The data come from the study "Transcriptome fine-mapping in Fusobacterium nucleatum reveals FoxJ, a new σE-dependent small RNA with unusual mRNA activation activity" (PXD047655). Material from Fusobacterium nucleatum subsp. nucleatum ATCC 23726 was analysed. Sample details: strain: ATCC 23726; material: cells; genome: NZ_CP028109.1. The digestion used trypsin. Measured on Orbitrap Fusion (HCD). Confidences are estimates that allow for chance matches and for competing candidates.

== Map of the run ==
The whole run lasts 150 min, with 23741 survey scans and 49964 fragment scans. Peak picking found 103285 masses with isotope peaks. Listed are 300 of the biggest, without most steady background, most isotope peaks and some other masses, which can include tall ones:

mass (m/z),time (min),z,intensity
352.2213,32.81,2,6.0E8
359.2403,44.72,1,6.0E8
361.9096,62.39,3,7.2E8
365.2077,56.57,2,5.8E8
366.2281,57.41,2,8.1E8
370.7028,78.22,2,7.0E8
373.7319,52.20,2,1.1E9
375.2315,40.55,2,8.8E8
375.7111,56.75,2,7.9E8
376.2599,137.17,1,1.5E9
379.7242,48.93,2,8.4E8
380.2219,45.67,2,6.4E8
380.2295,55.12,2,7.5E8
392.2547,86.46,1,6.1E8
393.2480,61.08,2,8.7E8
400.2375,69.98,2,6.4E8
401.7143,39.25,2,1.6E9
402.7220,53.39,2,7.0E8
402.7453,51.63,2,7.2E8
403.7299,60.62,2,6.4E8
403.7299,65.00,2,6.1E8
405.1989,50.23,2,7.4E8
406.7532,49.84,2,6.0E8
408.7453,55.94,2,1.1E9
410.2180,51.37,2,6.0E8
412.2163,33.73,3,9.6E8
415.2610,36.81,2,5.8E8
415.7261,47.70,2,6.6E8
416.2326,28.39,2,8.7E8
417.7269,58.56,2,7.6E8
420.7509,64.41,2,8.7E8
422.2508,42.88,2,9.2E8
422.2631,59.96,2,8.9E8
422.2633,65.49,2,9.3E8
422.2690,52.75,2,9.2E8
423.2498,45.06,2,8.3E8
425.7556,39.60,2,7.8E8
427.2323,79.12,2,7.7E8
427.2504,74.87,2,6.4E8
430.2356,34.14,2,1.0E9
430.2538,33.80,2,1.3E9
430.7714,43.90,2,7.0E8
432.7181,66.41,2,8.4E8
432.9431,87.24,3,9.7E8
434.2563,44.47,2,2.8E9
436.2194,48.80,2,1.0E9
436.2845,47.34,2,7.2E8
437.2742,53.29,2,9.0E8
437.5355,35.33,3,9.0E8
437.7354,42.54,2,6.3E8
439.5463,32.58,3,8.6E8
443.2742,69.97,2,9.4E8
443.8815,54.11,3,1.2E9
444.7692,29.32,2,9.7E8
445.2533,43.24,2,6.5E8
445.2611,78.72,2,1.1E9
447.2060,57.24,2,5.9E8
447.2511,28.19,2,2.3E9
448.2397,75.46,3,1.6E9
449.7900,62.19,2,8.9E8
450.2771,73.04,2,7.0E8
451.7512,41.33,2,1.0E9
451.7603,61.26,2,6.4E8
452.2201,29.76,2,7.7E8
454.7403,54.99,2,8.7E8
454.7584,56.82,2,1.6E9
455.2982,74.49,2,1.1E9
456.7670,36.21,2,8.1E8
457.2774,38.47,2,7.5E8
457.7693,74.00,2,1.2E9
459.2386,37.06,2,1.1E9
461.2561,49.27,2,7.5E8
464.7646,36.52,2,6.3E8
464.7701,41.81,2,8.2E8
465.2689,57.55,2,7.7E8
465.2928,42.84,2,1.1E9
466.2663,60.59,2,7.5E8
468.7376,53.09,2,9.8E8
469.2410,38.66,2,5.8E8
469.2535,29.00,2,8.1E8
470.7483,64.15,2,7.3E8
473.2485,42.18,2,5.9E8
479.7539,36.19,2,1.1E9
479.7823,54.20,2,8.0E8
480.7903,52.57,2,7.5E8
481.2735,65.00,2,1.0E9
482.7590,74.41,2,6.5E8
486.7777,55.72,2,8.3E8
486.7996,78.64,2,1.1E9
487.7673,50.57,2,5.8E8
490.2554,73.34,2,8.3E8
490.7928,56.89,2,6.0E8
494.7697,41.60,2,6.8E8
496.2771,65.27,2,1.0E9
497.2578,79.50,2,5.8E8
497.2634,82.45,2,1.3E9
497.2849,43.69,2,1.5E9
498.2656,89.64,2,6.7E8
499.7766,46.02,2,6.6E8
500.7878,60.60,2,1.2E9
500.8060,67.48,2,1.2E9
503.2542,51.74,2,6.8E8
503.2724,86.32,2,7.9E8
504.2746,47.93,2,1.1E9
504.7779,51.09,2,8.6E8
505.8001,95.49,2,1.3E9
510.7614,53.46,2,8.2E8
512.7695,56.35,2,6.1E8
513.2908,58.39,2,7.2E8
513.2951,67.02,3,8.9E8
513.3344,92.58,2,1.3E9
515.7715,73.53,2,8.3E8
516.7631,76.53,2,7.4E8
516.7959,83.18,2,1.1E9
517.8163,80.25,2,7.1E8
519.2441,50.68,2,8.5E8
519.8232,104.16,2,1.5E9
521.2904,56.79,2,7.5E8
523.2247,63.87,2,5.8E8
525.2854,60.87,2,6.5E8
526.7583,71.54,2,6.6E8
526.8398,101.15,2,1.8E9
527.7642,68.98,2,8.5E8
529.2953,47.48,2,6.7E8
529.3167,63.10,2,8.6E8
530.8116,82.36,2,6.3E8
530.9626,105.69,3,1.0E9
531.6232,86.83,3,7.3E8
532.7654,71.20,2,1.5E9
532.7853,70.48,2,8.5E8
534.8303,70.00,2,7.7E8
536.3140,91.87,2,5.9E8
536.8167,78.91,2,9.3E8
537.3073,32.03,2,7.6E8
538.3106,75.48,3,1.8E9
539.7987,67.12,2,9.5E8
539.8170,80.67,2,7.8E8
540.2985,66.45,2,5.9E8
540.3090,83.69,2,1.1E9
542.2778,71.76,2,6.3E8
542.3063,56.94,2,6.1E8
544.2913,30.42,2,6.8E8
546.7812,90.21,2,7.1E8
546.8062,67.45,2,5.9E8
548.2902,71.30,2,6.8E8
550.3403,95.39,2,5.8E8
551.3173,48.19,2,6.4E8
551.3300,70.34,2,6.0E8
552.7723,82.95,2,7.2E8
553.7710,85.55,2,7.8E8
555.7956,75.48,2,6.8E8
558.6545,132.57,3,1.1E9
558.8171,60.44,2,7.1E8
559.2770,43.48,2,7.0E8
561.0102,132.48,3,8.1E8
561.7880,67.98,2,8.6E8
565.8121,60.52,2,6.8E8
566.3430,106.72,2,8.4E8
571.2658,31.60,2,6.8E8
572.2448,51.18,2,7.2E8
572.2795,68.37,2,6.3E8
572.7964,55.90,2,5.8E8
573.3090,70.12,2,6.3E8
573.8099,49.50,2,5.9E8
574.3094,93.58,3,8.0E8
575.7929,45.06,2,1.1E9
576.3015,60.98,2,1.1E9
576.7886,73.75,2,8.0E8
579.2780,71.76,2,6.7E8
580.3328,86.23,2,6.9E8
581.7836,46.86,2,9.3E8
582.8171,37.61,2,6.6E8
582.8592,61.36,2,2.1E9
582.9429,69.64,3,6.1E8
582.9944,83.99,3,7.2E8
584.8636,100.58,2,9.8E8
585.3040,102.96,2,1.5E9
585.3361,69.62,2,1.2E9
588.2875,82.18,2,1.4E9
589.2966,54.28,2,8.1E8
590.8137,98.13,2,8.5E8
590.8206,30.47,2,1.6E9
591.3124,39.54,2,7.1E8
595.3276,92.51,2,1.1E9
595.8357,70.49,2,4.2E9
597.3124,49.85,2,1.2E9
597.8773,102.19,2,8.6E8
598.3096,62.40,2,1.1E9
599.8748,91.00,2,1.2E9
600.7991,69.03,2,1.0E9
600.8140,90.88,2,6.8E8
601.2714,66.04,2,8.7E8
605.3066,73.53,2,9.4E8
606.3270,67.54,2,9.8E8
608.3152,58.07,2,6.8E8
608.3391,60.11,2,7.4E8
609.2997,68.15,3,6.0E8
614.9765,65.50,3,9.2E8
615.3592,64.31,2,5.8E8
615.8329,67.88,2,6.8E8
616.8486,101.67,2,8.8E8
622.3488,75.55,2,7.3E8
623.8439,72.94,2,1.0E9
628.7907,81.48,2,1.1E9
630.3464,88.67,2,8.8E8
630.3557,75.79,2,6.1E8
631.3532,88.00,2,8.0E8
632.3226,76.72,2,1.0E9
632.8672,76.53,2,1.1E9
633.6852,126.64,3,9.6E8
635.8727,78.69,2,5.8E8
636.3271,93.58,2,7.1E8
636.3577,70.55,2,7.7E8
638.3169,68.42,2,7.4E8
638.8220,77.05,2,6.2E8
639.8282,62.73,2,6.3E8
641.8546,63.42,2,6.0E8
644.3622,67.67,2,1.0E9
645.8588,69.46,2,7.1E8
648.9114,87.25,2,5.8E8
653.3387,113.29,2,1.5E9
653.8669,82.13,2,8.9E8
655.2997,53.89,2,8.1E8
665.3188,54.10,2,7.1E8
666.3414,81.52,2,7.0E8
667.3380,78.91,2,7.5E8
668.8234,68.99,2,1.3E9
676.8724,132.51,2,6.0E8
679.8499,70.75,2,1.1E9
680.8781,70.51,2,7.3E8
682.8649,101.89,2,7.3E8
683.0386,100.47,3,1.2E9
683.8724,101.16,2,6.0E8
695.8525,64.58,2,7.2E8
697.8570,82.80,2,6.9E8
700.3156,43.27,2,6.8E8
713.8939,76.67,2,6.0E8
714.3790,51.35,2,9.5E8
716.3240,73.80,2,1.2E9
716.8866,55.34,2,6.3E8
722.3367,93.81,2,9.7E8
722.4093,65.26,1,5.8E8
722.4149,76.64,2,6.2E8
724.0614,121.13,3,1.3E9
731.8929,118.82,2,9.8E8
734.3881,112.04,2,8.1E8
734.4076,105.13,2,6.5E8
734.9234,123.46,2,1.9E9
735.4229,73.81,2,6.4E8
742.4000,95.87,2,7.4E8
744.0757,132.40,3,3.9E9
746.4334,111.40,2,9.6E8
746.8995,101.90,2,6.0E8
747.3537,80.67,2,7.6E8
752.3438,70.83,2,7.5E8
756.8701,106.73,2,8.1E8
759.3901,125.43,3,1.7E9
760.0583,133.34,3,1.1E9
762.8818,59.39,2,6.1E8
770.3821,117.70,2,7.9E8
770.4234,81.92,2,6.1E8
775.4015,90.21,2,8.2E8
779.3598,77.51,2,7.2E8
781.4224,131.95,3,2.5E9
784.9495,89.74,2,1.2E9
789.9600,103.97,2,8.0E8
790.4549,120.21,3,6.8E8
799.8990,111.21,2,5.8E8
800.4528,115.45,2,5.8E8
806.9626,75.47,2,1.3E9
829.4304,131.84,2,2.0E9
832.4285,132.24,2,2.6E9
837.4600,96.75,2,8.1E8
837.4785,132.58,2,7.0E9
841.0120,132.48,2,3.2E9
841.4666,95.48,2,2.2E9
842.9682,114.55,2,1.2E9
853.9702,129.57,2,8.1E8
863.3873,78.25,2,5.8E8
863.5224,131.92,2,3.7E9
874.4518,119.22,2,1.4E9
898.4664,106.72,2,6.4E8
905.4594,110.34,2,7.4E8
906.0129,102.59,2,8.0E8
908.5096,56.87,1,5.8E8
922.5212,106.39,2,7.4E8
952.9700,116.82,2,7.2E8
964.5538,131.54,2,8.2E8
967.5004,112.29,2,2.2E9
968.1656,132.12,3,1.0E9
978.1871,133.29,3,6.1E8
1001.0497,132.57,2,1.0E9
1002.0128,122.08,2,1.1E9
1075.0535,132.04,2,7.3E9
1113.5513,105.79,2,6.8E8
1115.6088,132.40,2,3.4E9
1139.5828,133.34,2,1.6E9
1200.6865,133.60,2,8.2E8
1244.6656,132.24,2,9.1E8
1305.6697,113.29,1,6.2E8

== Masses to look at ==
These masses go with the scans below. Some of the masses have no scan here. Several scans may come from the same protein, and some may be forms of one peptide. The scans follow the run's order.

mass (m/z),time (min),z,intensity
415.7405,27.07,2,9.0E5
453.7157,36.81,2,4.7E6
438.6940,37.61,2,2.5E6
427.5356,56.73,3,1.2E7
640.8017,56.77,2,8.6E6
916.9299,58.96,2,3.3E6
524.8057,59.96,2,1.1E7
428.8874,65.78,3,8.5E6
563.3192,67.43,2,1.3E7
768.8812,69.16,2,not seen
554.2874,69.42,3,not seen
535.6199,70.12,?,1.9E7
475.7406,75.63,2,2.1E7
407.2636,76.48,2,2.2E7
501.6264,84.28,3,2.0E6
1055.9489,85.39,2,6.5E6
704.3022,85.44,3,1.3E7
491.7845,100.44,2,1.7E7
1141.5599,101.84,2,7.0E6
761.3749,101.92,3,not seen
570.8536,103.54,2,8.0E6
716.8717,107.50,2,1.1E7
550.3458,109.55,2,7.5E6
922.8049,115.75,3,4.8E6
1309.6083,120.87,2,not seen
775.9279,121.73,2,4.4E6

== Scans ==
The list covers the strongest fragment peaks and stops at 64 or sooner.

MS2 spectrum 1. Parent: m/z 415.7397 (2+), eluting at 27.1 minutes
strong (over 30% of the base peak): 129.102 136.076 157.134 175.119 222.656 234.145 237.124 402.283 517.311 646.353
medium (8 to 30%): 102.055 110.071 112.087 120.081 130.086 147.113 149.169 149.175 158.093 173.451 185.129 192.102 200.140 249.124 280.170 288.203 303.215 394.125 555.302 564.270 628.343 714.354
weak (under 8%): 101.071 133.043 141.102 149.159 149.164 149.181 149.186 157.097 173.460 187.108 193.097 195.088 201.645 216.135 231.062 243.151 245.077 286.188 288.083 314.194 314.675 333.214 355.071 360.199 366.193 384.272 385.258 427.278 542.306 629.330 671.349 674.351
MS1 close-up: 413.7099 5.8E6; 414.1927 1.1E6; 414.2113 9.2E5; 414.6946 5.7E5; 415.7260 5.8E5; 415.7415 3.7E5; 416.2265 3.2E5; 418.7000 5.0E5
What each peak is: 175.119 y1 +R, 303.215 y2 +K, 402.283 y3 +V, 517.311 y4 +D, 646.353 y5 +E, 185.129 b2 +AI, 158.093 y1-NH3, 286.188 y2-NH3, 384.272 y3-H2O, 385.258 y3-NH3, 628.343 y5-H2O, 629.330 y5-NH3, 314.675 y5-H2O^2, 157.134 a2, 102.055 immonium E, 112.087 immonium R-NH3
Candidates, best first:
1) AIEDVKR (95%)
From: Transcription-repair-coupling factor (mfd, D5RE56)

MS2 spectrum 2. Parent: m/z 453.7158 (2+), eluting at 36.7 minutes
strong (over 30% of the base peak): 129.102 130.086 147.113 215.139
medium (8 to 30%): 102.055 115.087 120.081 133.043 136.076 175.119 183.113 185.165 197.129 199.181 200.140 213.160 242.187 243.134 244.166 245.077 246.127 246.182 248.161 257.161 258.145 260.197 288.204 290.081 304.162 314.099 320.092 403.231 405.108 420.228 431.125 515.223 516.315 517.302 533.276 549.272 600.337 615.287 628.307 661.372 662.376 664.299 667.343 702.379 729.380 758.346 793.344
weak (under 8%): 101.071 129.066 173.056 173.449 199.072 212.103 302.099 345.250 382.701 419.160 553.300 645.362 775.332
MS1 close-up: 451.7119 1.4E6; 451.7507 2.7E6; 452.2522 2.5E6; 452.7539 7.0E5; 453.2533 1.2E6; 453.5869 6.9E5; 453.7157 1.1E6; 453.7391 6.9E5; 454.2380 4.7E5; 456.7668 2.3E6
What each peak is: 147.113 y1 +K, 260.197 y2 +I, 420.228 y3 +C[Carbamidomethyl], 549.272 y4 +E, 664.299 y5 +D, 793.344 y6 +E, 243.134 b2 +LE, 129.102 y1-H2O, 130.086 y1-NH3, 242.187 y2-H2O, 775.332 y6-H2O, 215.139 a2, 405.108 internal DEC[Carbamidomethyl], 102.055 immonium E, 133.043 immonium C(cam)
Candidates, best first:
1) LEDEC[Carbamidomethyl]IK (99%)
From: Adenosylmethionine-8-amino-7-oxononanoate aminotransferase (bioA, D5RA44)

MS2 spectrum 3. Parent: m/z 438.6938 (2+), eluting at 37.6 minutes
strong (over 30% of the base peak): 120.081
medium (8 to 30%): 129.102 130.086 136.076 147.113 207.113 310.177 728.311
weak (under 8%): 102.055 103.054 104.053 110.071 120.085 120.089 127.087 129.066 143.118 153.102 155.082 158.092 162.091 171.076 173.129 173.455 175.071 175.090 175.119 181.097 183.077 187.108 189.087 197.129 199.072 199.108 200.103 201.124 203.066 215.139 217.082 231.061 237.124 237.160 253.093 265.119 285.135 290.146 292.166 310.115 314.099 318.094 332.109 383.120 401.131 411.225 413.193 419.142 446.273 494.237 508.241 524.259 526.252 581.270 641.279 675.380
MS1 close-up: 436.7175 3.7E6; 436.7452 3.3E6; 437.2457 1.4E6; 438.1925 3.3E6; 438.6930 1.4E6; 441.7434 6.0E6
What each peak is: 147.113 y1 +K, 310.177 y2 +Y, 411.225 y3 +T, 526.252 y4 +D, 641.279 y5 +D, 728.311 y6 +S, 129.102 y1-H2O, 130.086 y1-NH3, 292.166 y2-H2O, 508.241 y4-H2O, 207.113 a2, 175.071 internal SD-CO, 189.087 internal DT-CO, 199.072 internal DT-H2O, 203.066 internal SD, 217.082 internal DT, 231.061 internal DD, 237.124 internal TY-CO, 265.119 internal TY, 314.099 internal DDT-H2O, 318.094 internal SDD, 332.109 internal DDT, 419.142 internal SDDT, 120.081 immonium F, 136.076 immonium Y
Candidates, best first:
1) FSDDTYK at M+1 (99%)
From: Uncharacterized protein (HMPREF0397_1321, D5RDN6)

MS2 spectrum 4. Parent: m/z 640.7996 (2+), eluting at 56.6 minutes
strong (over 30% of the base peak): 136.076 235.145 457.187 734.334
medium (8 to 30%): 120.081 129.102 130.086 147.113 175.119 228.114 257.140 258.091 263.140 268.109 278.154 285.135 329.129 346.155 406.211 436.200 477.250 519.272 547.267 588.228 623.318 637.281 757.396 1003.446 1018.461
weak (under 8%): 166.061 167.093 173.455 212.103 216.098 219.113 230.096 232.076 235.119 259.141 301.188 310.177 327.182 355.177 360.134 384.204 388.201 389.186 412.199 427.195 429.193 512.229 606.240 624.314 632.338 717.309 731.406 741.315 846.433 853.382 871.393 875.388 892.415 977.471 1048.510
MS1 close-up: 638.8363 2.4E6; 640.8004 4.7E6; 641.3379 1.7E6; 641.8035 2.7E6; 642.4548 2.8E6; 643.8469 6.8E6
What each peak is: 147.113 y1 +K, 278.154 y2 +M, 406.211 y3 +Q, 477.250 y4 +A, 637.281 y5 +C[Carbamidomethyl], 734.334 y6 +P, 871.393 y7 +H, 436.200 y7^2, 1018.461 y8 +F, 263.140 b2 +YV, 547.267 b4 +FH, 875.388 b7 +PC[Carbamidomethyl]A, 1003.446 b8 +Q, 129.102 y1-H2O, 130.086 y1-NH3, 388.201 y3-H2O, 389.186 y3-NH3, 717.309 y6-NH3, 429.193 b7-H2O^2, 235.145 a2, 519.272 a4, 230.096 internal PC[Carbamidomethyl]-CO, 235.119 internal HP, 257.140 internal FH-CO, 258.091 internal PC[Carbamidomethyl], 285.135 internal FH, 329.129 internal PC[Carbamidomethyl]A, 360.134 internal C[Carbamidomethyl]AQ, 384.204 internal VFH, 457.187 internal PC[Carbamidomethyl]AQ, 588.228 internal PC[Carbamidomethyl]AQM, 120.081 immonium F, 136.076 immonium Y
Candidates, best first:
1) YVFHPC[Carbamidomethyl]AQMK (99%)
From: Adenosylmethionine-8-amino-7-oxononanoate aminotransferase (bioA, D5RA44)
Probably mixed in: AC[Carbamidomethyl]AMDVAGETVR, 2+, precursor 640.29. Ions: 175.119 y1, 232.076 b2, 632.338 y6, 731.406 y7, 846.433 y8, 977.471 y9, 1048.510 y10

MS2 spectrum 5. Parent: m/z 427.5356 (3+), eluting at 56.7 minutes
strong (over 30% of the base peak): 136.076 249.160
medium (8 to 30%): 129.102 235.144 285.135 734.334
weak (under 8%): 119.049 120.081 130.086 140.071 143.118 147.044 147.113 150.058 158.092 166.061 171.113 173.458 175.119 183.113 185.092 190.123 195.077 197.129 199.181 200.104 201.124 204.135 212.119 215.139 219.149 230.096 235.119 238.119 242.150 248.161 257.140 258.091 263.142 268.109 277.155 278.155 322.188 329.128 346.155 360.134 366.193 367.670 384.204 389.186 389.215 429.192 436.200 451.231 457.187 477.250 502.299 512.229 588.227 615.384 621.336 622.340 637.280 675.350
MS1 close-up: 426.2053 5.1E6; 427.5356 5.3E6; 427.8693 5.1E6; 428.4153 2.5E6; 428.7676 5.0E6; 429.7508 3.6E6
Same neutral mass as scan 4, at another charge and at about the same time. The peaks in common include scan 4's b2, y1, y2, y4, y5, y6 and y7^2.
What each peak is: 147.113 y1 +K, 278.155 y2 +M, 477.250 y4 +AQ, 637.280 y5 +C[Carbamidomethyl], 734.334 y6 +P, 367.670 y6^2, 436.200 y7^2 +H, 263.142 b2 +YV, 129.102 y1-H2O, 130.086 y1-NH3, 389.186 y3-NH3, 429.192 b7-H2O^2, 235.144 a2, 200.104 internal AQ, 230.096 internal PC[Carbamidomethyl]-CO, 235.119 internal HP, 257.140 internal FH-CO, 258.091 internal PC[Carbamidomethyl], 285.135 internal FH, 329.128 internal PC[Carbamidomethyl]A, 360.134 internal C[Carbamidomethyl]AQ, 384.204 internal VFH, 457.187 internal PC[Carbamidomethyl]AQ, 588.227 internal PC[Carbamidomethyl]AQM, 120.081 immonium F, 136.076 immonium Y
Candidates, best first:
1) YVFHPC[Carbamidomethyl]AQMK (99%)
From: Adenosylmethionine-8-amino-7-oxononanoate aminotransferase (bioA, D5RA44)

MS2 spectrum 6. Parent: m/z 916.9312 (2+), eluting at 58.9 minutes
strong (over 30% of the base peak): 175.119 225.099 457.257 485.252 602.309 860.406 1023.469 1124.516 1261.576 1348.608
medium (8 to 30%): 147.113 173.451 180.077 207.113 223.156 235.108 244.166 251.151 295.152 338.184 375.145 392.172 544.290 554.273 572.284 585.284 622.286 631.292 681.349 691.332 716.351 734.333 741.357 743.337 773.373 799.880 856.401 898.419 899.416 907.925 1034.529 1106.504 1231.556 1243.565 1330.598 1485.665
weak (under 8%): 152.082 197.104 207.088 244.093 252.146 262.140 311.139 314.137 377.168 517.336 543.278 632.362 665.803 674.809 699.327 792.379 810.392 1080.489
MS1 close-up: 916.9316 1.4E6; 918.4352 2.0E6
What each peak is: 175.119 y1 +R, 392.172 y3 +GC[Carbamidomethyl], 602.309 y5 +PL, 716.351 y6 +N, 773.373 y7 +G, 860.406 y8 +S, 1023.469 y9 +Y, 1124.516 y10 +T, 1261.576 y11 +H, 631.292 y11^2, 1348.608 y12 +S, 674.809 y12^2, 1485.665 y13 +H, 743.337 y13^2, 799.880 y14^2 +L, 235.108 b2 +SF, 485.252 b4 +LH, 572.284 b5 +S, 810.392 b7 +HT, 1231.556 b11, 375.145 y3-NH3, 585.284 y5-NH3, 699.327 y6-NH3, 1106.504 y10-H2O, 1243.565 y11-H2O, 622.286 y11-H2O^2, 1330.598 y12-H2O, 665.803 y12-H2O^2, 734.333 y13-H2O^2, 554.273 b5-H2O, 691.332 b6-H2O, 792.379 b7-H2O, 207.113 a2, 457.257 a4, 544.290 a5, 907.925 precursor-H2O^2, 197.104 internal HS-CO, 207.088 internal HS-H2O, 223.156 internal LH-CO, 225.099 internal HS, 251.151 internal LH, 338.184 internal LHS
Candidates, best first:
1) SFLHSHTYSGNPLGC[Carbamidomethyl]R (99%)
From: Adenosylmethionine-8-amino-7-oxononanoate aminotransferase (bioA, D5RA44)

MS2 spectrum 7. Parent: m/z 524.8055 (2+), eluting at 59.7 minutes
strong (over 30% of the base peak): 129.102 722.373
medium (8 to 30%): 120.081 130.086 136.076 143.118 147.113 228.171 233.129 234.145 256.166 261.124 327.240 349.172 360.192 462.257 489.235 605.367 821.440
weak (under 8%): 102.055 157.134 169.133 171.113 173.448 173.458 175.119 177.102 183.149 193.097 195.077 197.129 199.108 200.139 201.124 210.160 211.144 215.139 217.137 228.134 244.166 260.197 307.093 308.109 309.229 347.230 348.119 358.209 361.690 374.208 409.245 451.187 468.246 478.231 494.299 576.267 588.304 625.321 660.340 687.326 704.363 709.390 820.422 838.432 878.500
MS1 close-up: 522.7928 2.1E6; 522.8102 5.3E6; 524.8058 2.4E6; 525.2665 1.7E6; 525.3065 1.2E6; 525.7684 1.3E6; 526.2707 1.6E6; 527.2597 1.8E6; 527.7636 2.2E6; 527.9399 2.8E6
What each peak is: 147.113 y1 +K, 234.145 y2 +S, 349.172 y3 +D, 462.257 y4 +I, 625.321 y5 +Y, 722.373 y6 +P, 361.690 y6^2, 821.440 y7 +V, 228.171 b2 +VK, 327.240 b3 +V, 129.102 y1-H2O, 130.086 y1-NH3, 704.363 y6-H2O, 210.160 b2-H2O, 211.144 b2-NH3, 309.229 b3-H2O, 360.192 internal VPY, 374.208 internal PYI, 489.235 internal PYID, 576.267 internal PYIDS, 136.076 immonium Y
Candidates, best first:
1) VKVPYIDSK (99%)
From: Adenosylmethionine-8-amino-7-oxononanoate aminotransferase (bioA, D5RA44)
Probably mixed in: NPETNFSLK, 2+, precursor 525.27. Ions: 260.197 y2, 347.230 y3, 494.299 y4, 709.390 y6, 838.432 y7

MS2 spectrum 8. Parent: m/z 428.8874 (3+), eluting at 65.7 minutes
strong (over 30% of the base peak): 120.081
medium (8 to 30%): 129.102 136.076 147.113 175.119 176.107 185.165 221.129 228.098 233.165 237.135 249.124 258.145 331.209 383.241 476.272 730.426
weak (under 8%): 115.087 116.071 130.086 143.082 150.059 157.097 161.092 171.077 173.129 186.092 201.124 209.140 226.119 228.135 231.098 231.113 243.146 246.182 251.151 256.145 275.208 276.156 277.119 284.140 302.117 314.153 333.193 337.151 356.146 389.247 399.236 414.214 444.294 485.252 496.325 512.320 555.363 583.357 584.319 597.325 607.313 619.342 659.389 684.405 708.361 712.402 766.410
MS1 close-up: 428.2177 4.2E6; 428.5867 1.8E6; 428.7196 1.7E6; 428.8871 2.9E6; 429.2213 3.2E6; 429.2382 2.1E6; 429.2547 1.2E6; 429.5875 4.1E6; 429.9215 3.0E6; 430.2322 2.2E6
What each peak is: 147.113 y1 +K, 275.208 y2 +K, 619.342 y5 +TEN, 766.410 y6 +F, 129.102 y1-H2O, 130.086 y1-NH3, 233.165 a2, 120.081 immonium F
Candidates, best first:
1) LFEEFTENKK (99%)
From: Uncharacterized protein (HMPREF0397_1321, D5RDN6)

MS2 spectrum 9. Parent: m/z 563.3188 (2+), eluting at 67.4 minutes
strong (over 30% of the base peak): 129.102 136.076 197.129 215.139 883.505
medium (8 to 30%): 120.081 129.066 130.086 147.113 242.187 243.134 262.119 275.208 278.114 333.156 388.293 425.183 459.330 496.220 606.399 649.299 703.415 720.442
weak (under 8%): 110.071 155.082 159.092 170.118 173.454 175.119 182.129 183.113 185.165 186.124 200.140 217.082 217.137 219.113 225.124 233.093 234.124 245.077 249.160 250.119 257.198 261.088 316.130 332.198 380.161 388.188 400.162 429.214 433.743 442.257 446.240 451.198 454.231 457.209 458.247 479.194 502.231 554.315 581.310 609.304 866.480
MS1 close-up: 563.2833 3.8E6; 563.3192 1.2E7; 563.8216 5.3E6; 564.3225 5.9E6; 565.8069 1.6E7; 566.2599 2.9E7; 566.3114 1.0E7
What each peak is: 147.113 y1 +K, 275.208 y2 +K, 388.293 y3 +L, 459.330 y4 +A, 606.399 y5 +F, 720.442 y6 +N, 883.505 y7 +Y, 442.257 y7^2, 243.134 b2 +EI, 129.102 y1-H2O, 130.086 y1-NH3, 257.198 y2-H2O, 703.415 y6-NH3, 866.480 y7-NH3, 433.743 y7-NH3^2, 225.124 b2-H2O, 388.188 b3-H2O, 502.231 b4-H2O, 649.299 b5-H2O, 215.139 a2, 554.315 precursor-H2O^2, 219.113 internal FA, 234.124 internal NF-CO, 242.187 internal LK, 250.119 internal YN-CO, 262.119 internal NF, 278.114 internal YN, 332.198 internal FAL, 333.156 internal NFA, 425.183 internal YNF, 446.240 internal NFAL, 496.220 internal YNFA, 120.081 immonium F, 136.076 immonium Y
Candidates, best first:
1) EIYNFALKK (99%)
From: Adenosylmethionine-8-amino-7-oxononanoate aminotransferase (bioA, D5RA44)

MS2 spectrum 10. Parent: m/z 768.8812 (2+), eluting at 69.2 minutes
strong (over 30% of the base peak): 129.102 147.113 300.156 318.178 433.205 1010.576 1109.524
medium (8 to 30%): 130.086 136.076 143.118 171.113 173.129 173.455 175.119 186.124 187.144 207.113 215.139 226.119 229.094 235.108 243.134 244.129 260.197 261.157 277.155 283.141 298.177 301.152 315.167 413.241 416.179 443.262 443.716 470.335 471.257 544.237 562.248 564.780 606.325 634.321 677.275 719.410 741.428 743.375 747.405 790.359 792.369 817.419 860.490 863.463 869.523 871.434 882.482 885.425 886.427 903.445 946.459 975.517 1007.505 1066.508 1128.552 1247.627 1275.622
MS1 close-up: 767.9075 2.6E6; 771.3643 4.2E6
What each peak is: 147.113 y1 +K, 261.157 y2 +N, 318.178 y3 +G, 433.205 y4 +N[Deamidated], 562.248 y5 +E, 677.275 y6 +D, 790.359 y7 +I, 903.445 y8 +L, 1066.508 y9 +Y, 186.124 b2 +KG, 301.152 b3 +D, 471.257 b5 +GL, 634.321 b6 +Y, 747.405 b7 +L, 860.490 b8 +I, 975.517 b9 +D, 129.102 y1-H2O, 130.086 y1-NH3, 244.129 y2-NH3, 416.179 y4-NH3, 544.237 y5-H2O, 885.425 y8-H2O, 443.716 y8-NH3^2, 283.141 b3-H2O, 443.262 a5, 606.325 a6, 719.410 a7, 143.118 internal GL-CO, 171.113 internal GL, 277.155 internal LY, 136.076 immonium Y, 886.427 y8-H2O+i
Candidates, best first:
1) KGDGLYLIDEN[Deamidated]GNK (98%)
From: Adenosylmethionine-8-amino-7-oxononanoate aminotransferase (bioA, D5RA44)

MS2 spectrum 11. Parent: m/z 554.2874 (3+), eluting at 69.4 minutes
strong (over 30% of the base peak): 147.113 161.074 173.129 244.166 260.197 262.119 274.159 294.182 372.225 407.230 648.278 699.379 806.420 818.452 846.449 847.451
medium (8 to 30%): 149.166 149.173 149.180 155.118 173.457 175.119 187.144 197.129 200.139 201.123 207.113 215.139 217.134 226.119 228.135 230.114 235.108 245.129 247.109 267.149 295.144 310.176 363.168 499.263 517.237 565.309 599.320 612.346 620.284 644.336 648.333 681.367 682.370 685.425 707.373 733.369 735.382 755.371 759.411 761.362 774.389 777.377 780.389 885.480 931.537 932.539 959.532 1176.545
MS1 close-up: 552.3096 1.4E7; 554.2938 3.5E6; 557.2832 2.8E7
What each peak is: 147.113 y1 +K, 372.225 y3 +PQ, 644.336 y6 +TGN, 885.480 y8 +LQ, 774.389 y13^2, 201.123 b2 +LS, 755.371 y7-NH3, 648.333 y11-H2O^2, 173.129 a2
Candidates, best first:
1) LSFQYHLQTGNPQK (90%)
From: Adenosylmethionine-8-amino-7-oxononanoate aminotransferase (bioA, D5RA44)
Probably mixed in: RNEVISFIK, 2+, precursor 553.32. Ions: 260.197 y2, 499.263 b4, 612.346 b5, 699.379 b6, 846.449 b7, 959.532 b8

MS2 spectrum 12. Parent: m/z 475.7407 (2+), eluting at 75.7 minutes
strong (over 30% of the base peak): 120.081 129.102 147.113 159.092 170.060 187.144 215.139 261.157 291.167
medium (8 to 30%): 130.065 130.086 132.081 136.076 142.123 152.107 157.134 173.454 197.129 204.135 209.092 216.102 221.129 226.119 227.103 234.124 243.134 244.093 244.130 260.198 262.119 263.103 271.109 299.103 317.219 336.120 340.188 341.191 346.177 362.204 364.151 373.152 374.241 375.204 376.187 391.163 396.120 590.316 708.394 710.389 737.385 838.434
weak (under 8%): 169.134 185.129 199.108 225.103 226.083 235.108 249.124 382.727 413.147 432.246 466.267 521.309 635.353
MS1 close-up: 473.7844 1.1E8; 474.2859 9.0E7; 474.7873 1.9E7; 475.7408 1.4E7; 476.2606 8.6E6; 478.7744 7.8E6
What each peak is: 147.113 y1 +K, 261.157 y2 +N, 374.241 y3 +L, 521.309 y4 +F, 635.353 y5 +N, 129.102 y1-H2O, 130.086 y1-NH3, 244.130 y2-NH3, 413.147 b3-NH3, 373.152 internal ENF-H2O, 375.204 internal NFL, 391.163 internal ENF, 120.081 immonium F, 159.092 immonium W
Candidates, best first:
1) WENFLNK (99%)
From: Uncharacterized protein (HMPREF0397_1321, D5RDN6)
Probably mixed in: LTFDLASGK, 2+, precursor 476.26. Ions: 204.135 y2, 215.139 b2, 291.167 y3, 362.204 y4, 590.316 b5, 737.385 y7, 838.434 y8

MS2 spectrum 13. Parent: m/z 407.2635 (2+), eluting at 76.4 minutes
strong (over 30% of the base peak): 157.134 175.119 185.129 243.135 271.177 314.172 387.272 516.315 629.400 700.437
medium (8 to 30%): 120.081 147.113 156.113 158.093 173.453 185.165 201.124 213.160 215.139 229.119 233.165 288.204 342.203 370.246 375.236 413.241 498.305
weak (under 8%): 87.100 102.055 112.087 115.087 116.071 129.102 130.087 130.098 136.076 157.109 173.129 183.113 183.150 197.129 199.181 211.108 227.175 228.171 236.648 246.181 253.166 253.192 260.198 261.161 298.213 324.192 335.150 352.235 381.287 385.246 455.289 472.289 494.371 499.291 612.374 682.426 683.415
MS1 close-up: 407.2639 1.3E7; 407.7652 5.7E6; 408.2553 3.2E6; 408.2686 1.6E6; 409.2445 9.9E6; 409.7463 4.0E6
What each peak is: 175.119 y1 +R, 288.204 y2 +L, 387.272 y3 +V, 516.315 y4 +E, 629.400 y5 +L, 700.437 y6 +A, 185.129 b2 +IA, 298.213 b3 +L, 157.109 y1-H2O, 158.093 y1-NH3, 271.177 y2-NH3, 370.246 y3-NH3, 498.305 y4-H2O, 499.291 y4-NH3, 612.374 y5-NH3, 682.426 y6-H2O, 683.415 y6-NH3, 157.134 a2, 185.165 internal VL-CO, 201.124 internal EV-CO, 211.108 internal EV-H2O, 213.160 internal VL, 215.139 internal LE-CO, 229.119 internal EV, 243.135 internal LE, 314.172 internal ALE, 324.192 internal LEV-H2O, 342.203 internal LEV, 413.241 internal ALEV, 455.289 internal LEVL, 102.055 immonium E, 112.087 immonium R-NH3
Candidates, best first:
1) IALEVLR (99%)
From: Adenosylmethionine-8-amino-7-oxononanoate aminotransferase (bioA, D5RA44)

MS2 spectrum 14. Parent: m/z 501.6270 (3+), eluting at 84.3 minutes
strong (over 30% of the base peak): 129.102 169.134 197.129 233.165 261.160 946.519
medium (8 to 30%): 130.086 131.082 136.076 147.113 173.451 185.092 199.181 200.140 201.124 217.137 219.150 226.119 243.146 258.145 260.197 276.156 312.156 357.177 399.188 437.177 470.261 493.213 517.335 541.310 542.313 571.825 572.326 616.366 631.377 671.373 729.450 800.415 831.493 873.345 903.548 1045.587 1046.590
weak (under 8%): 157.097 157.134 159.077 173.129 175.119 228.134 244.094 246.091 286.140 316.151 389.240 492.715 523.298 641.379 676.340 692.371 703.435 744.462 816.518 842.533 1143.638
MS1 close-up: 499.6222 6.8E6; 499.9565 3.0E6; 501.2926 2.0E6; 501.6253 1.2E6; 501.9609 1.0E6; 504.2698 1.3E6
What each peak is: 147.113 y1 +K, 276.156 y2 +E, 389.240 y3 +I, 517.335 y4 +K, 631.377 y5 +N, 744.462 y6 +I, 831.493 y7 +S, 946.519 y8 +D, 1045.587 y9 +V, 523.298 y9^2, 571.825 y10^2 +P, 261.160 b2 +LF, 671.373 b6, 129.102 y1-H2O, 130.086 y1-NH3, 258.145 y2-H2O, 233.165 a2, 312.156 internal PVD, 316.151 internal DSI, 399.188 internal PVDS, 572.326 y10^2+i, 1046.590 y9+i
Candidates, best first:
1) LFVPVDSINKIEK at M+1 (99%)
From: Transcription-repair-coupling factor (mfd, D5RE56)

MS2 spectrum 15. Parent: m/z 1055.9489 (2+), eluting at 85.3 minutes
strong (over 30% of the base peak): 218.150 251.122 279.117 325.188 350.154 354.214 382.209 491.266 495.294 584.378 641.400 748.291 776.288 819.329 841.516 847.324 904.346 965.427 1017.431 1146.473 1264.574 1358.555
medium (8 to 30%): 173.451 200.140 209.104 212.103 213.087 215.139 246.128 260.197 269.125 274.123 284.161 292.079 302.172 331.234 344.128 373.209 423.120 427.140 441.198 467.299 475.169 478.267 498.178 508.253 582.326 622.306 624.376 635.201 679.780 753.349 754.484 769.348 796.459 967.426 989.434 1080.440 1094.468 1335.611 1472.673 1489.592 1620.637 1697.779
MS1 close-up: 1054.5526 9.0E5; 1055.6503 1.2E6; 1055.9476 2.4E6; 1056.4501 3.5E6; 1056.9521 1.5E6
What each peak is: 218.150 y2 +AK, 331.234 y3 +I, 491.266 y4 +C[Carbamidomethyl], 622.306 y5 +M, 753.349 y6 +M, 965.427 y8 +PD, 1094.468 y9 +E, 1264.574 y11 +GI, 1335.611 y12 +A, 1472.673 y13 +H, 279.117 b2 +MF, 350.154 b3 +A, 776.288 b6 +C[Carbamidomethyl]EH, 847.324 b7 +A, 904.346 b8 +G, 1017.431 b9 +I, 1146.473 b10 +E, 1358.555 b12 +PD, 679.780 b12^2, 1489.592 b13 +M, 1620.637 b14 +M, 200.140 y2-H2O, 251.122 a2, 748.291 a6, 819.329 a7, 989.434 a9, 209.104 internal HA, 213.087 internal PD, 246.128 internal C[Carbamidomethyl]I-CO, 274.123 internal C[Carbamidomethyl]I, 292.079 internal MC[Carbamidomethyl], 344.128 internal PDM, 423.120 internal MMC[Carbamidomethyl], 427.140 internal C[Carbamidomethyl]EH, 475.169 internal PDMM, 498.178 internal AC[Carbamidomethyl]EH, 635.201 internal PDMMC[Carbamidomethyl]
Candidates, best first:
1) MFAC[Carbamidomethyl]EHAGIEPDMMC[Carbamidomethyl]IAK (99%)
From: Adenosylmethionine-8-amino-7-oxononanoate aminotransferase (bioA, D5RA44)

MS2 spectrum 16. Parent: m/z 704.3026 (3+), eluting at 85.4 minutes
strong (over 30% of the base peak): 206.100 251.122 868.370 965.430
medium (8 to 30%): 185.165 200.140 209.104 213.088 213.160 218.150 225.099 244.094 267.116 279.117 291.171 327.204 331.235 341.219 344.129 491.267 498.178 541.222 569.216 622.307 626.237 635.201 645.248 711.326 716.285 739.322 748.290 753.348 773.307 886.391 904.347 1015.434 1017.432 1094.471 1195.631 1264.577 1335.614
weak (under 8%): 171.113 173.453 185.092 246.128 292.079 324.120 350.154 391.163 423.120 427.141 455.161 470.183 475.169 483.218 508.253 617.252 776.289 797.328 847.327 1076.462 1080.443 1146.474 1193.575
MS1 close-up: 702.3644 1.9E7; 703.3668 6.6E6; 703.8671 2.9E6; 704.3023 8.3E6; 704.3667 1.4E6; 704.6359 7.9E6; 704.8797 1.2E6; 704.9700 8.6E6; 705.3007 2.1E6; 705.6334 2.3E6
The same neutral mass as scan 15, at another charge and at about the same time. Recurring here: scan 15's y3, y4, y5, y6, y8, y9, y11 and y12.
What each peak is: 218.150 y2 +AK, 331.235 y3 +I, 491.267 y4 +C[Carbamidomethyl], 622.307 y5 +M, 753.348 y6 +M, 868.370 y7 +D, 965.430 y8 +P, 483.218 y8^2, 1094.471 y9 +E, 1264.577 y11 +GI, 1335.614 y12 +A, 279.117 b2 +MF, 350.154 b3 +A, 776.289 b6 +C[Carbamidomethyl]EH, 847.327 b7 +A, 904.347 b8 +G, 1017.432 b9 +I, 1146.474 b10 +E, 200.140 y2-H2O, 1076.462 y9-H2O, 251.122 a2, 748.290 a6, 171.113 internal GI, 185.092 internal PD-CO, 209.104 internal HA, 213.088 internal PD, 292.079 internal MC[Carbamidomethyl], 344.129 internal PDM, 423.120 internal MMC[Carbamidomethyl], 427.141 internal C[Carbamidomethyl]EH, 475.169 internal PDMM, 498.178 internal AC[Carbamidomethyl]EH, 635.201 internal PDMMC[Carbamidomethyl]
Candidates, best first:
1) MFAC[Carbamidomethyl]EHAGIEPDMMC[Carbamidomethyl]IAK (99%)
From: Adenosylmethionine-8-amino-7-oxononanoate aminotransferase (bioA, D5RA44)

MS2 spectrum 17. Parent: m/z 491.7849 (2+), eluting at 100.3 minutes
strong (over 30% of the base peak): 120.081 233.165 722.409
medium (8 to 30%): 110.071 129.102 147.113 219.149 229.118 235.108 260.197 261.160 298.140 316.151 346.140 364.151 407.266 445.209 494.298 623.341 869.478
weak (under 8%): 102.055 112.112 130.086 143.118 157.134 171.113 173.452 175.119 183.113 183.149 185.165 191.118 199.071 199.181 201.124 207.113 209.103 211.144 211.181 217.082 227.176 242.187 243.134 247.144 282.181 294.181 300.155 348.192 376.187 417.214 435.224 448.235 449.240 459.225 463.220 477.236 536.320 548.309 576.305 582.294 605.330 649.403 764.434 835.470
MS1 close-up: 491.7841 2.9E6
What each peak is: 147.113 y1 +K, 260.197 y2 +L, 407.266 y3 +F, 494.298 y4 +S, 623.341 y5 +E, 722.409 y6 +V, 869.478 y7 +F, 261.160 b2 +LF, 576.305 b5 +VES, 129.102 y1-H2O, 130.086 y1-NH3, 242.187 y2-H2O, 605.330 y5-H2O, 233.165 a2, 548.309 a5, 199.071 internal ES-H2O, 201.124 internal VE-CO, 207.113 internal SF-CO, 217.082 internal ES, 219.149 internal FV-CO, 229.118 internal VE, 235.108 internal SF, 247.144 internal FV, 298.140 internal VES-H2O, 316.151 internal VES, 346.140 internal ESF-H2O, 348.192 internal SFL, 364.151 internal ESF, 376.187 internal FVE, 463.220 internal FVES, 477.236 internal ESFL, 102.055 immonium E, 120.081 immonium F
Candidates, best first:
1) LFVESFLK (99%)
From: Uncharacterized protein (HMPREF0397_1321, D5RDN6)

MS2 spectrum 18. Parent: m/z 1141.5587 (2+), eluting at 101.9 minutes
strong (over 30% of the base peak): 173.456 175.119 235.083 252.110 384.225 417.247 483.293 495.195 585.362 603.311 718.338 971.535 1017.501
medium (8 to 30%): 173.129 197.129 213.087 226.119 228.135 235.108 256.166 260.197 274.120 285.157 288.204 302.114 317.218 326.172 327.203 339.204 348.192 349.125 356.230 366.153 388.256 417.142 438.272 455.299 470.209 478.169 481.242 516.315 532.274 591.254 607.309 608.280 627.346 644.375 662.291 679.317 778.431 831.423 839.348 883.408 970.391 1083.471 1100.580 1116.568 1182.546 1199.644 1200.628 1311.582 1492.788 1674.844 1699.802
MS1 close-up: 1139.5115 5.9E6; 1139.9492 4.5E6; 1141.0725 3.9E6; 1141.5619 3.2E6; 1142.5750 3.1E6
What each peak is: 260.197 y2 +IK, 317.218 y3 +G, 388.256 y4 +A, 516.315 y6 +GA, 644.375 y7 +Q, 971.535 y10 +PMV, 1100.580 y11 +E, 1199.644 y12 +V, 1674.844 y16, 252.110 b2 +NH, 366.153 b3 +N, 495.195 b4 +E, 608.280 b5 +I, 679.317 b6 +A, 839.348 b7 +C[Carbamidomethyl], 970.391 b8 +M, 1083.471 b9 +I, 1182.546 b10 +V, 1311.582 b11 +E, 627.346 y7-NH3, 235.083 b2-NH3, 349.125 b3-NH3, 478.169 b4-NH3, 591.254 b5-NH3, 662.291 b6-NH3, 228.135 internal VQ, 285.157 internal VQG, 326.172 internal VEP
Candidates, best first:
1) NHNEIAC[Carbamidomethyl]MIVEPMVQGAAGIK (99%)
From: Adenosylmethionine-8-amino-7-oxononanoate aminotransferase (bioA, D5RA44)

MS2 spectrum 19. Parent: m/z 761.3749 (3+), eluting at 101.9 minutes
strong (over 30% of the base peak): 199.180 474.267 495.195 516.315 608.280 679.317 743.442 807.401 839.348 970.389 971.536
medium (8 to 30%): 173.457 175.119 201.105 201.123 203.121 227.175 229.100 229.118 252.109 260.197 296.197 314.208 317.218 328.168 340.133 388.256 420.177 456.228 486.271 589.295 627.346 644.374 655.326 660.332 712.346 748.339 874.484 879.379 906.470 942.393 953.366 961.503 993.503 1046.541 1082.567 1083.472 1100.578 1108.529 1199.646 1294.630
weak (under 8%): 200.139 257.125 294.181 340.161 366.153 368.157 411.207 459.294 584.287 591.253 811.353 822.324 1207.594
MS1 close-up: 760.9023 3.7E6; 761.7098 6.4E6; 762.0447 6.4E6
Same neutral mass as scan 18, in a different charge state and at about the same time. The peaks in common include scan 18's y2, y3, y4, y6, y7, y10, y11 and y12.
What each peak is: 260.197 y2 +IK, 317.218 y3 +G, 388.256 y4 +A, 459.294 y5 +A, 516.315 y6 +G, 644.374 y7 +Q, 743.442 y8 +V, 874.484 y9 +M, 971.536 y10 +P, 486.271 y10^2, 1100.578 y11 +E, 1199.646 y12 +V, 252.109 b2 +NH, 366.153 b3 +N, 495.195 b4 +E, 608.280 b5 +I, 679.317 b6 +A, 340.161 b6^2, 839.348 b7 +C[Carbamidomethyl], 420.177 b7^2, 970.389 b8 +M, 1083.472 b9 +I, 627.346 y7-NH3, 1082.567 y11-H2O, 591.253 b5-NH3, 822.324 b7-NH3, 953.366 b8-NH3, 811.353 a7, 942.393 a8, 201.105 internal PM-CO, 201.123 internal VE-CO, 229.100 internal PM, 229.118 internal VE, 257.125 internal QGA, 328.168 internal PMV, 456.228 internal PMVQ, 584.287 internal PMVQGA
Candidates, best first:
1) NHNEIAC[Carbamidomethyl]MIVEPMVQGAAGIK (99%)
From: Adenosylmethionine-8-amino-7-oxononanoate aminotransferase (bioA, D5RA44)
Probably mixed in: ILSVDSVFADAIDR, 2+, precursor 760.90. Ions: 175.119 y1, 227.175 b2, 314.208 b3, 474.267 y4, 589.295 y5, 660.332 y6, 807.401 y7, 906.470 y8, 993.503 y9, 1108.529 y10, 1207.594 y11, 1294.630 y12

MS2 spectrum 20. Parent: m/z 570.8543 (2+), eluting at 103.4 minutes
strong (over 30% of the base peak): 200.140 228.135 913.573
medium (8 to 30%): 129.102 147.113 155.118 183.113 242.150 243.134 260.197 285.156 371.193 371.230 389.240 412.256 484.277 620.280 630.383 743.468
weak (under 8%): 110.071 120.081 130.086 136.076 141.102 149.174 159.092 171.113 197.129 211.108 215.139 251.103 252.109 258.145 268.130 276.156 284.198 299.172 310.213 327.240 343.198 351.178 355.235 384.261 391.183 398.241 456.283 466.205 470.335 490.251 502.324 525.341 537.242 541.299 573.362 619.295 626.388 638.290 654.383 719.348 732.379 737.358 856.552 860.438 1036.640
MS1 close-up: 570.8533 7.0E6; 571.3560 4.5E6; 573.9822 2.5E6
What each peak is: 147.113 y1 +K, 260.197 y2 +L, 389.240 y3 +E, 502.324 y4 +I, 573.362 y5 +A, 630.383 y6 +G, 743.468 y7 +I, 856.552 y8 +L, 913.573 y9 +G, 228.135 b2 +NI, 285.156 b3 +G, 398.241 b4 +L, 129.102 y1-H2O, 130.086 y1-NH3, 371.230 y3-H2O, 211.108 b2-NH3, 268.130 b3-NH3, 200.140 a2, 171.113 internal IG, 215.139 internal IE-CO, 242.150 internal IGA, 243.134 internal IE, 284.198 internal IGL, 355.235 internal LIGA, 371.193 internal GAIE
Candidates, best first:
1) NIGLIGAIELK (99%)
From: Adenosylmethionine-8-amino-7-oxononanoate aminotransferase (bioA, D5RA44)

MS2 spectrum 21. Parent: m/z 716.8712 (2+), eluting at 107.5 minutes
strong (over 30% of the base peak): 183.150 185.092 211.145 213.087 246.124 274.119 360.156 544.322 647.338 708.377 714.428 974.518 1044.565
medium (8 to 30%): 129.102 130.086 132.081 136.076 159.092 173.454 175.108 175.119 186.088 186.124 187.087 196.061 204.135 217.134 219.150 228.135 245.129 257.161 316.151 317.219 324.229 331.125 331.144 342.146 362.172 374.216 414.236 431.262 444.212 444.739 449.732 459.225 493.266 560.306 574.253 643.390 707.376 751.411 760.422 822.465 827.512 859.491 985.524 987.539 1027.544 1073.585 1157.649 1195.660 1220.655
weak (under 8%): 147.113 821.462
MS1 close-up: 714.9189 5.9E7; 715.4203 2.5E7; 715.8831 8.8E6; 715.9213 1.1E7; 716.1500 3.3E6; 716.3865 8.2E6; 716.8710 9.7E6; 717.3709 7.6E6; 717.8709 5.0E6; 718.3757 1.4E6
What each peak is: 147.113 y1 +K, 204.135 y2 +G, 317.219 y3 +L, 431.262 y4 +N, 560.306 y5 +E, 647.338 y6 +S, 760.422 y7 +L, 859.491 y8 +V, 974.518 y9 +D, 1073.585 y10 +V, 1220.655 y11 +F, 213.087 b2 +DP, 360.156 b3 +F, 459.225 b4 +V, 574.253 b5 +D, 129.102 y1-H2O, 130.086 y1-NH3, 186.124 y2-H2O, 414.236 y4-NH3, 342.146 b3-H2O, 185.092 a2, 331.125 internal SEN, 362.172 internal FVD, 444.212 internal LSEN
Candidates, best first:
1) DPFVDVLSENLGK (99%)
From: Uncharacterized protein (HMPREF0397_1321, D5RDN6)
Probably mixed in: SWIGC[Carbamidomethyl]IAVGIAQR, 2+, precursor 715.88. Ions: 175.119 y1, 274.119 b2, 374.216 y3, 544.322 y5, 643.390 y6, 714.428 y7, 827.512 y8, 987.539 y9, 1044.565 y10, 1157.649 y11

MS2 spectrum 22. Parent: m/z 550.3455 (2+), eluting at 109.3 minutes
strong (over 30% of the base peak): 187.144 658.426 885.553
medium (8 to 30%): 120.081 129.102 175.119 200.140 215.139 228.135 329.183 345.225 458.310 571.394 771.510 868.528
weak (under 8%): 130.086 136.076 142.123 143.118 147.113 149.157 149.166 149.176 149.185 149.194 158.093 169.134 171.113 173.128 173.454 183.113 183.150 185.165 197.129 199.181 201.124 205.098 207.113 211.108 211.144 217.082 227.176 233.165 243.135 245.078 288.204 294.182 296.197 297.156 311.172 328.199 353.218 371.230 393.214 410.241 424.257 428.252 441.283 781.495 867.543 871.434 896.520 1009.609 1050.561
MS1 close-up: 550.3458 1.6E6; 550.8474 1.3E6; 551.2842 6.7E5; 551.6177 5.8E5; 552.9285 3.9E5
What each peak is: 175.119 y1 +R, 288.204 y2 +I, 345.225 y3 +G, 458.310 y4 +L, 571.394 y5 +L, 658.426 y6 +S, 771.510 y7 +L, 885.553 y8 +N, 215.139 b2 +TL, 329.183 b3 +N, 158.093 y1-NH3, 328.199 y3-NH3, 441.283 y4-NH3, 867.543 y8-H2O, 868.528 y8-NH3, 197.129 b2-H2O, 311.172 b3-H2O, 424.257 b4-H2O, 187.144 a2, 143.118 internal LG-CO, 171.113 internal LG, 173.128 internal LS-CO, 183.113 internal LS-H2O, 199.181 internal LL-CO, 200.140 internal LN-CO, 201.124 internal LS, 227.176 internal LL, 228.135 internal LN, 371.230 internal SLLG, 428.252 internal LNLS
Candidates, best first:
1) TLNLSLLGIR (99%)
From: Transcription-repair-coupling factor (mfd, D5RE56)

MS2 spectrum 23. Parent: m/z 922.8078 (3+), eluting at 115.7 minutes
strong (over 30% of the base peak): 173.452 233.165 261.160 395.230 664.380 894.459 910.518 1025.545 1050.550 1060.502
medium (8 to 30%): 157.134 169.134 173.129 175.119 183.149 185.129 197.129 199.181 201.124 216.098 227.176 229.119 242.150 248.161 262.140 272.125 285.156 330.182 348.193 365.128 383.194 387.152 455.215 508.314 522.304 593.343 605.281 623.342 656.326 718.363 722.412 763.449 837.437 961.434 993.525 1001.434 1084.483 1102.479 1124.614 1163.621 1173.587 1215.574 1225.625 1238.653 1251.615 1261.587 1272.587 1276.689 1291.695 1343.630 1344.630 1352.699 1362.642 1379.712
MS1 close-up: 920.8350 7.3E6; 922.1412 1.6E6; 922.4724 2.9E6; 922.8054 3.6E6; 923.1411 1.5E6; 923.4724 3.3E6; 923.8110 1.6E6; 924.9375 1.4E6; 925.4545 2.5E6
What each peak is: 248.161 y2 +TK, 395.230 y3 +F, 508.314 y4 +I, 623.342 y5 +D, 722.412 y6 +V, 837.437 y7 +D, 894.459 y8 +G, 993.525 y9 +V, 1050.550 y10 +G, 1291.695 y13 +GAL, 261.160 b2 +FI, 348.193 b3 +S, 1261.587 b11, 1362.642 b12 +T, 330.182 b3-H2O, 1344.630 b12-H2O, 1251.615 b24-NH3^2, 233.165 a2, 157.134 internal AL-CO, 173.129 internal IS-CO, 185.129 internal AL, 201.124 internal IS, 229.119 internal DI, 242.150 internal IGA, 272.125 internal VGD, 387.152 internal GDVD
Candidates, best first:
1) FISLENAYHGETIGALGVGDVDIFTK (99%)
From: Adenosylmethionine-8-amino-7-oxononanoate aminotransferase (bioA, D5RA44)
Probably mixed in: FGC[Carbamidomethyl]QNNVDFVAASFIR, 2+, precursor 922.94. Ions: 175.119 y1, 365.128 b3, 522.304 y4, 593.343 y5, 664.380 y6, 763.449 y7, 910.518 y8, 1025.545 y9, 1124.614 y10, 1238.653 y11, 1352.699 y12

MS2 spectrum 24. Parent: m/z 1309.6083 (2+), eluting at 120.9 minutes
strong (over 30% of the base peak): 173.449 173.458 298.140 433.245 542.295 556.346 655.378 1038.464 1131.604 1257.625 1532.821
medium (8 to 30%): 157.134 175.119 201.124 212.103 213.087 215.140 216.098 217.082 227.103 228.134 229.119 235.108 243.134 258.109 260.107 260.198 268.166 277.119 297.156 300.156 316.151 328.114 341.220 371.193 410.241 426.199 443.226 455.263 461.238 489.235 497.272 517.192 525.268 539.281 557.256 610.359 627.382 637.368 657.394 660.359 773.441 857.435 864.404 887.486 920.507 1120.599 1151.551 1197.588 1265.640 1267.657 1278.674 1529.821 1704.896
What each peak is: 260.198 y2 +LK, 556.346 y5 +PAQ, 657.394 y6 +T, 887.486 y8 +TE, 1131.604 y10 +PF, 1278.674 y11 +F, 217.082 b2 +DT, 316.151 b3 +V, 298.140 b3-H2O
Candidates, best first:
1) DTVMQEEFEETFPFTETPAQLK at M+1 (90%)
From: Transcription-repair-coupling factor (mfd, D5RE56)

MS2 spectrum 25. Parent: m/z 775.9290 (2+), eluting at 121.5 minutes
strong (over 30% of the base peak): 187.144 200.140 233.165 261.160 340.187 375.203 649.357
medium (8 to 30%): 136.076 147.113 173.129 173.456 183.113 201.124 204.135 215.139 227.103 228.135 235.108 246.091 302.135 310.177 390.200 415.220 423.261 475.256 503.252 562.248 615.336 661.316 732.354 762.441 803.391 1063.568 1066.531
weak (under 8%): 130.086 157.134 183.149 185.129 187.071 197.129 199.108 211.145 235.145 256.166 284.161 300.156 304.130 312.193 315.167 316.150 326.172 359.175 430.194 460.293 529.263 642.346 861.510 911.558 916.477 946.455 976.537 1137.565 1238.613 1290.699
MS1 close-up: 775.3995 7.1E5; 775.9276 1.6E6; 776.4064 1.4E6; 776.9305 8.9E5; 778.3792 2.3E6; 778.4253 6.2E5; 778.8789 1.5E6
What each peak is: 147.113 y1 +K, 310.177 y2 +Y, 423.261 y3 +I, 649.357 y5 +PE, 762.441 y6 +I, 861.510 y7 +V, 976.537 y8 +D, 1063.568 y9 +S, 1290.699 y11 +NI, 261.160 b2 +FI, 375.203 b3 +N, 130.086 y1-NH3, 233.165 a2, 173.129 internal IS-CO, 183.113 internal IS-H2O, 183.149 internal IP-CO, 199.108 internal PE-CO, 200.140 internal IN-CO, 201.124 internal IS, 211.145 internal IP, 227.103 internal PE, 228.135 internal IN, 302.135 internal SDV, 315.167 internal NIS, 316.150 internal ISD, 340.187 internal IPE, 415.220 internal ISDV, 430.194 internal NISD, 503.252 internal PEIY, 136.076 immonium Y
Candidates, best first:
1) FINISDVIPEIYK (99%)
From: Transcription-repair-coupling factor (mfd, D5RE56)

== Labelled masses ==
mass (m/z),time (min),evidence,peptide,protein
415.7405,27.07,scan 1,AIEDVKR,mfd
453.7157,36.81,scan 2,LEDEC[Carbamidomethyl]IK,bioA
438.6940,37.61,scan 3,FSDDTYK at M+1,Uncharacterized protein (D5RDN6)
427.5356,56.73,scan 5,YVFHPC[Carbamidomethyl]AQMK,bioA
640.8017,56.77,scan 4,YVFHPC[Carbamidomethyl]AQMK,bioA
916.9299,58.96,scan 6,SFLHSHTYSGNPLGC[Carbamidomethyl]R,bioA
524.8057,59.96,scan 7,VKVPYIDSK,bioA
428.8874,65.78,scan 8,LFEEFTENKK,Uncharacterized protein (D5RDN6)
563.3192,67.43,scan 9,EIYNFALKK,bioA
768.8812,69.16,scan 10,KGDGLYLIDEN[Deamidated]GNK,bioA
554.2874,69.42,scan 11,LSFQYHLQTGNPQK,bioA
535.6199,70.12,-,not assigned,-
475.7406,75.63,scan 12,WENFLNK,Uncharacterized protein (D5RDN6)
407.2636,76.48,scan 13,IALEVLR,bioA
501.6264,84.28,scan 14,LFVPVDSINKIEK at M+1,mfd
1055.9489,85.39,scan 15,MFAC[Carbamidomethyl]EHAGIEPDMMC[Carbamidomethyl]IAK,bioA
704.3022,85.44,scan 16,MFAC[Carbamidomethyl]EHAGIEPDMMC[Carbamidomethyl]IAK,bioA
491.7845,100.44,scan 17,LFVESFLK,Uncharacterized protein (D5RDN6)
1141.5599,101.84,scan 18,NHNEIAC[Carbamidomethyl]MIVEPMVQGAAGIK,bioA
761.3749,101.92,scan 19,NHNEIAC[Carbamidomethyl]MIVEPMVQGAAGIK,bioA
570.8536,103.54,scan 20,NIGLIGAIELK,bioA
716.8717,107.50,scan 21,DPFVDVLSENLGK,Uncharacterized protein (D5RDN6)
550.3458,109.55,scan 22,TLNLSLLGIR,mfd
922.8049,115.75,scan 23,FISLENAYHGETIGALGVGDVDIFTK,bioA
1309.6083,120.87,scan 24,DTVMQEEFEETFPFTETPAQLK at M+1,mfd
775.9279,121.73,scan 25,FINISDVIPEIYK,mfd

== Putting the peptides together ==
- Scans 1, 14, 22, 24 and 25: 5 peptides of Transcription-repair-coupling factor (mfd, D5RE56). These scans cover residues 373-398, 440-468 and 616-625 of its 981 residues.
- Scans 2, 4, 5, 6, 7, 9, 10, 11, 13, 15, 16, 18, 19, 20 and 23: 12 peptides of Adenosylmethionine-8-amino-7-oxononanoate aminotransferase (bioA, D5RA44). These scans cover residues 15-24, 36-49, 127-140, 143-168, 180-188, 197-203, 212-232, 268-285, 316-338, 375-385 and 397-405 of its 446 residues.
- Scans 3, 8, 12, 17 and 21: 5 peptides of Uncharacterized protein (HMPREF0397_1321, D5RDN6). These scans cover residues 32-48, 183-189, 282-294 and 458-465 of its 506 residues.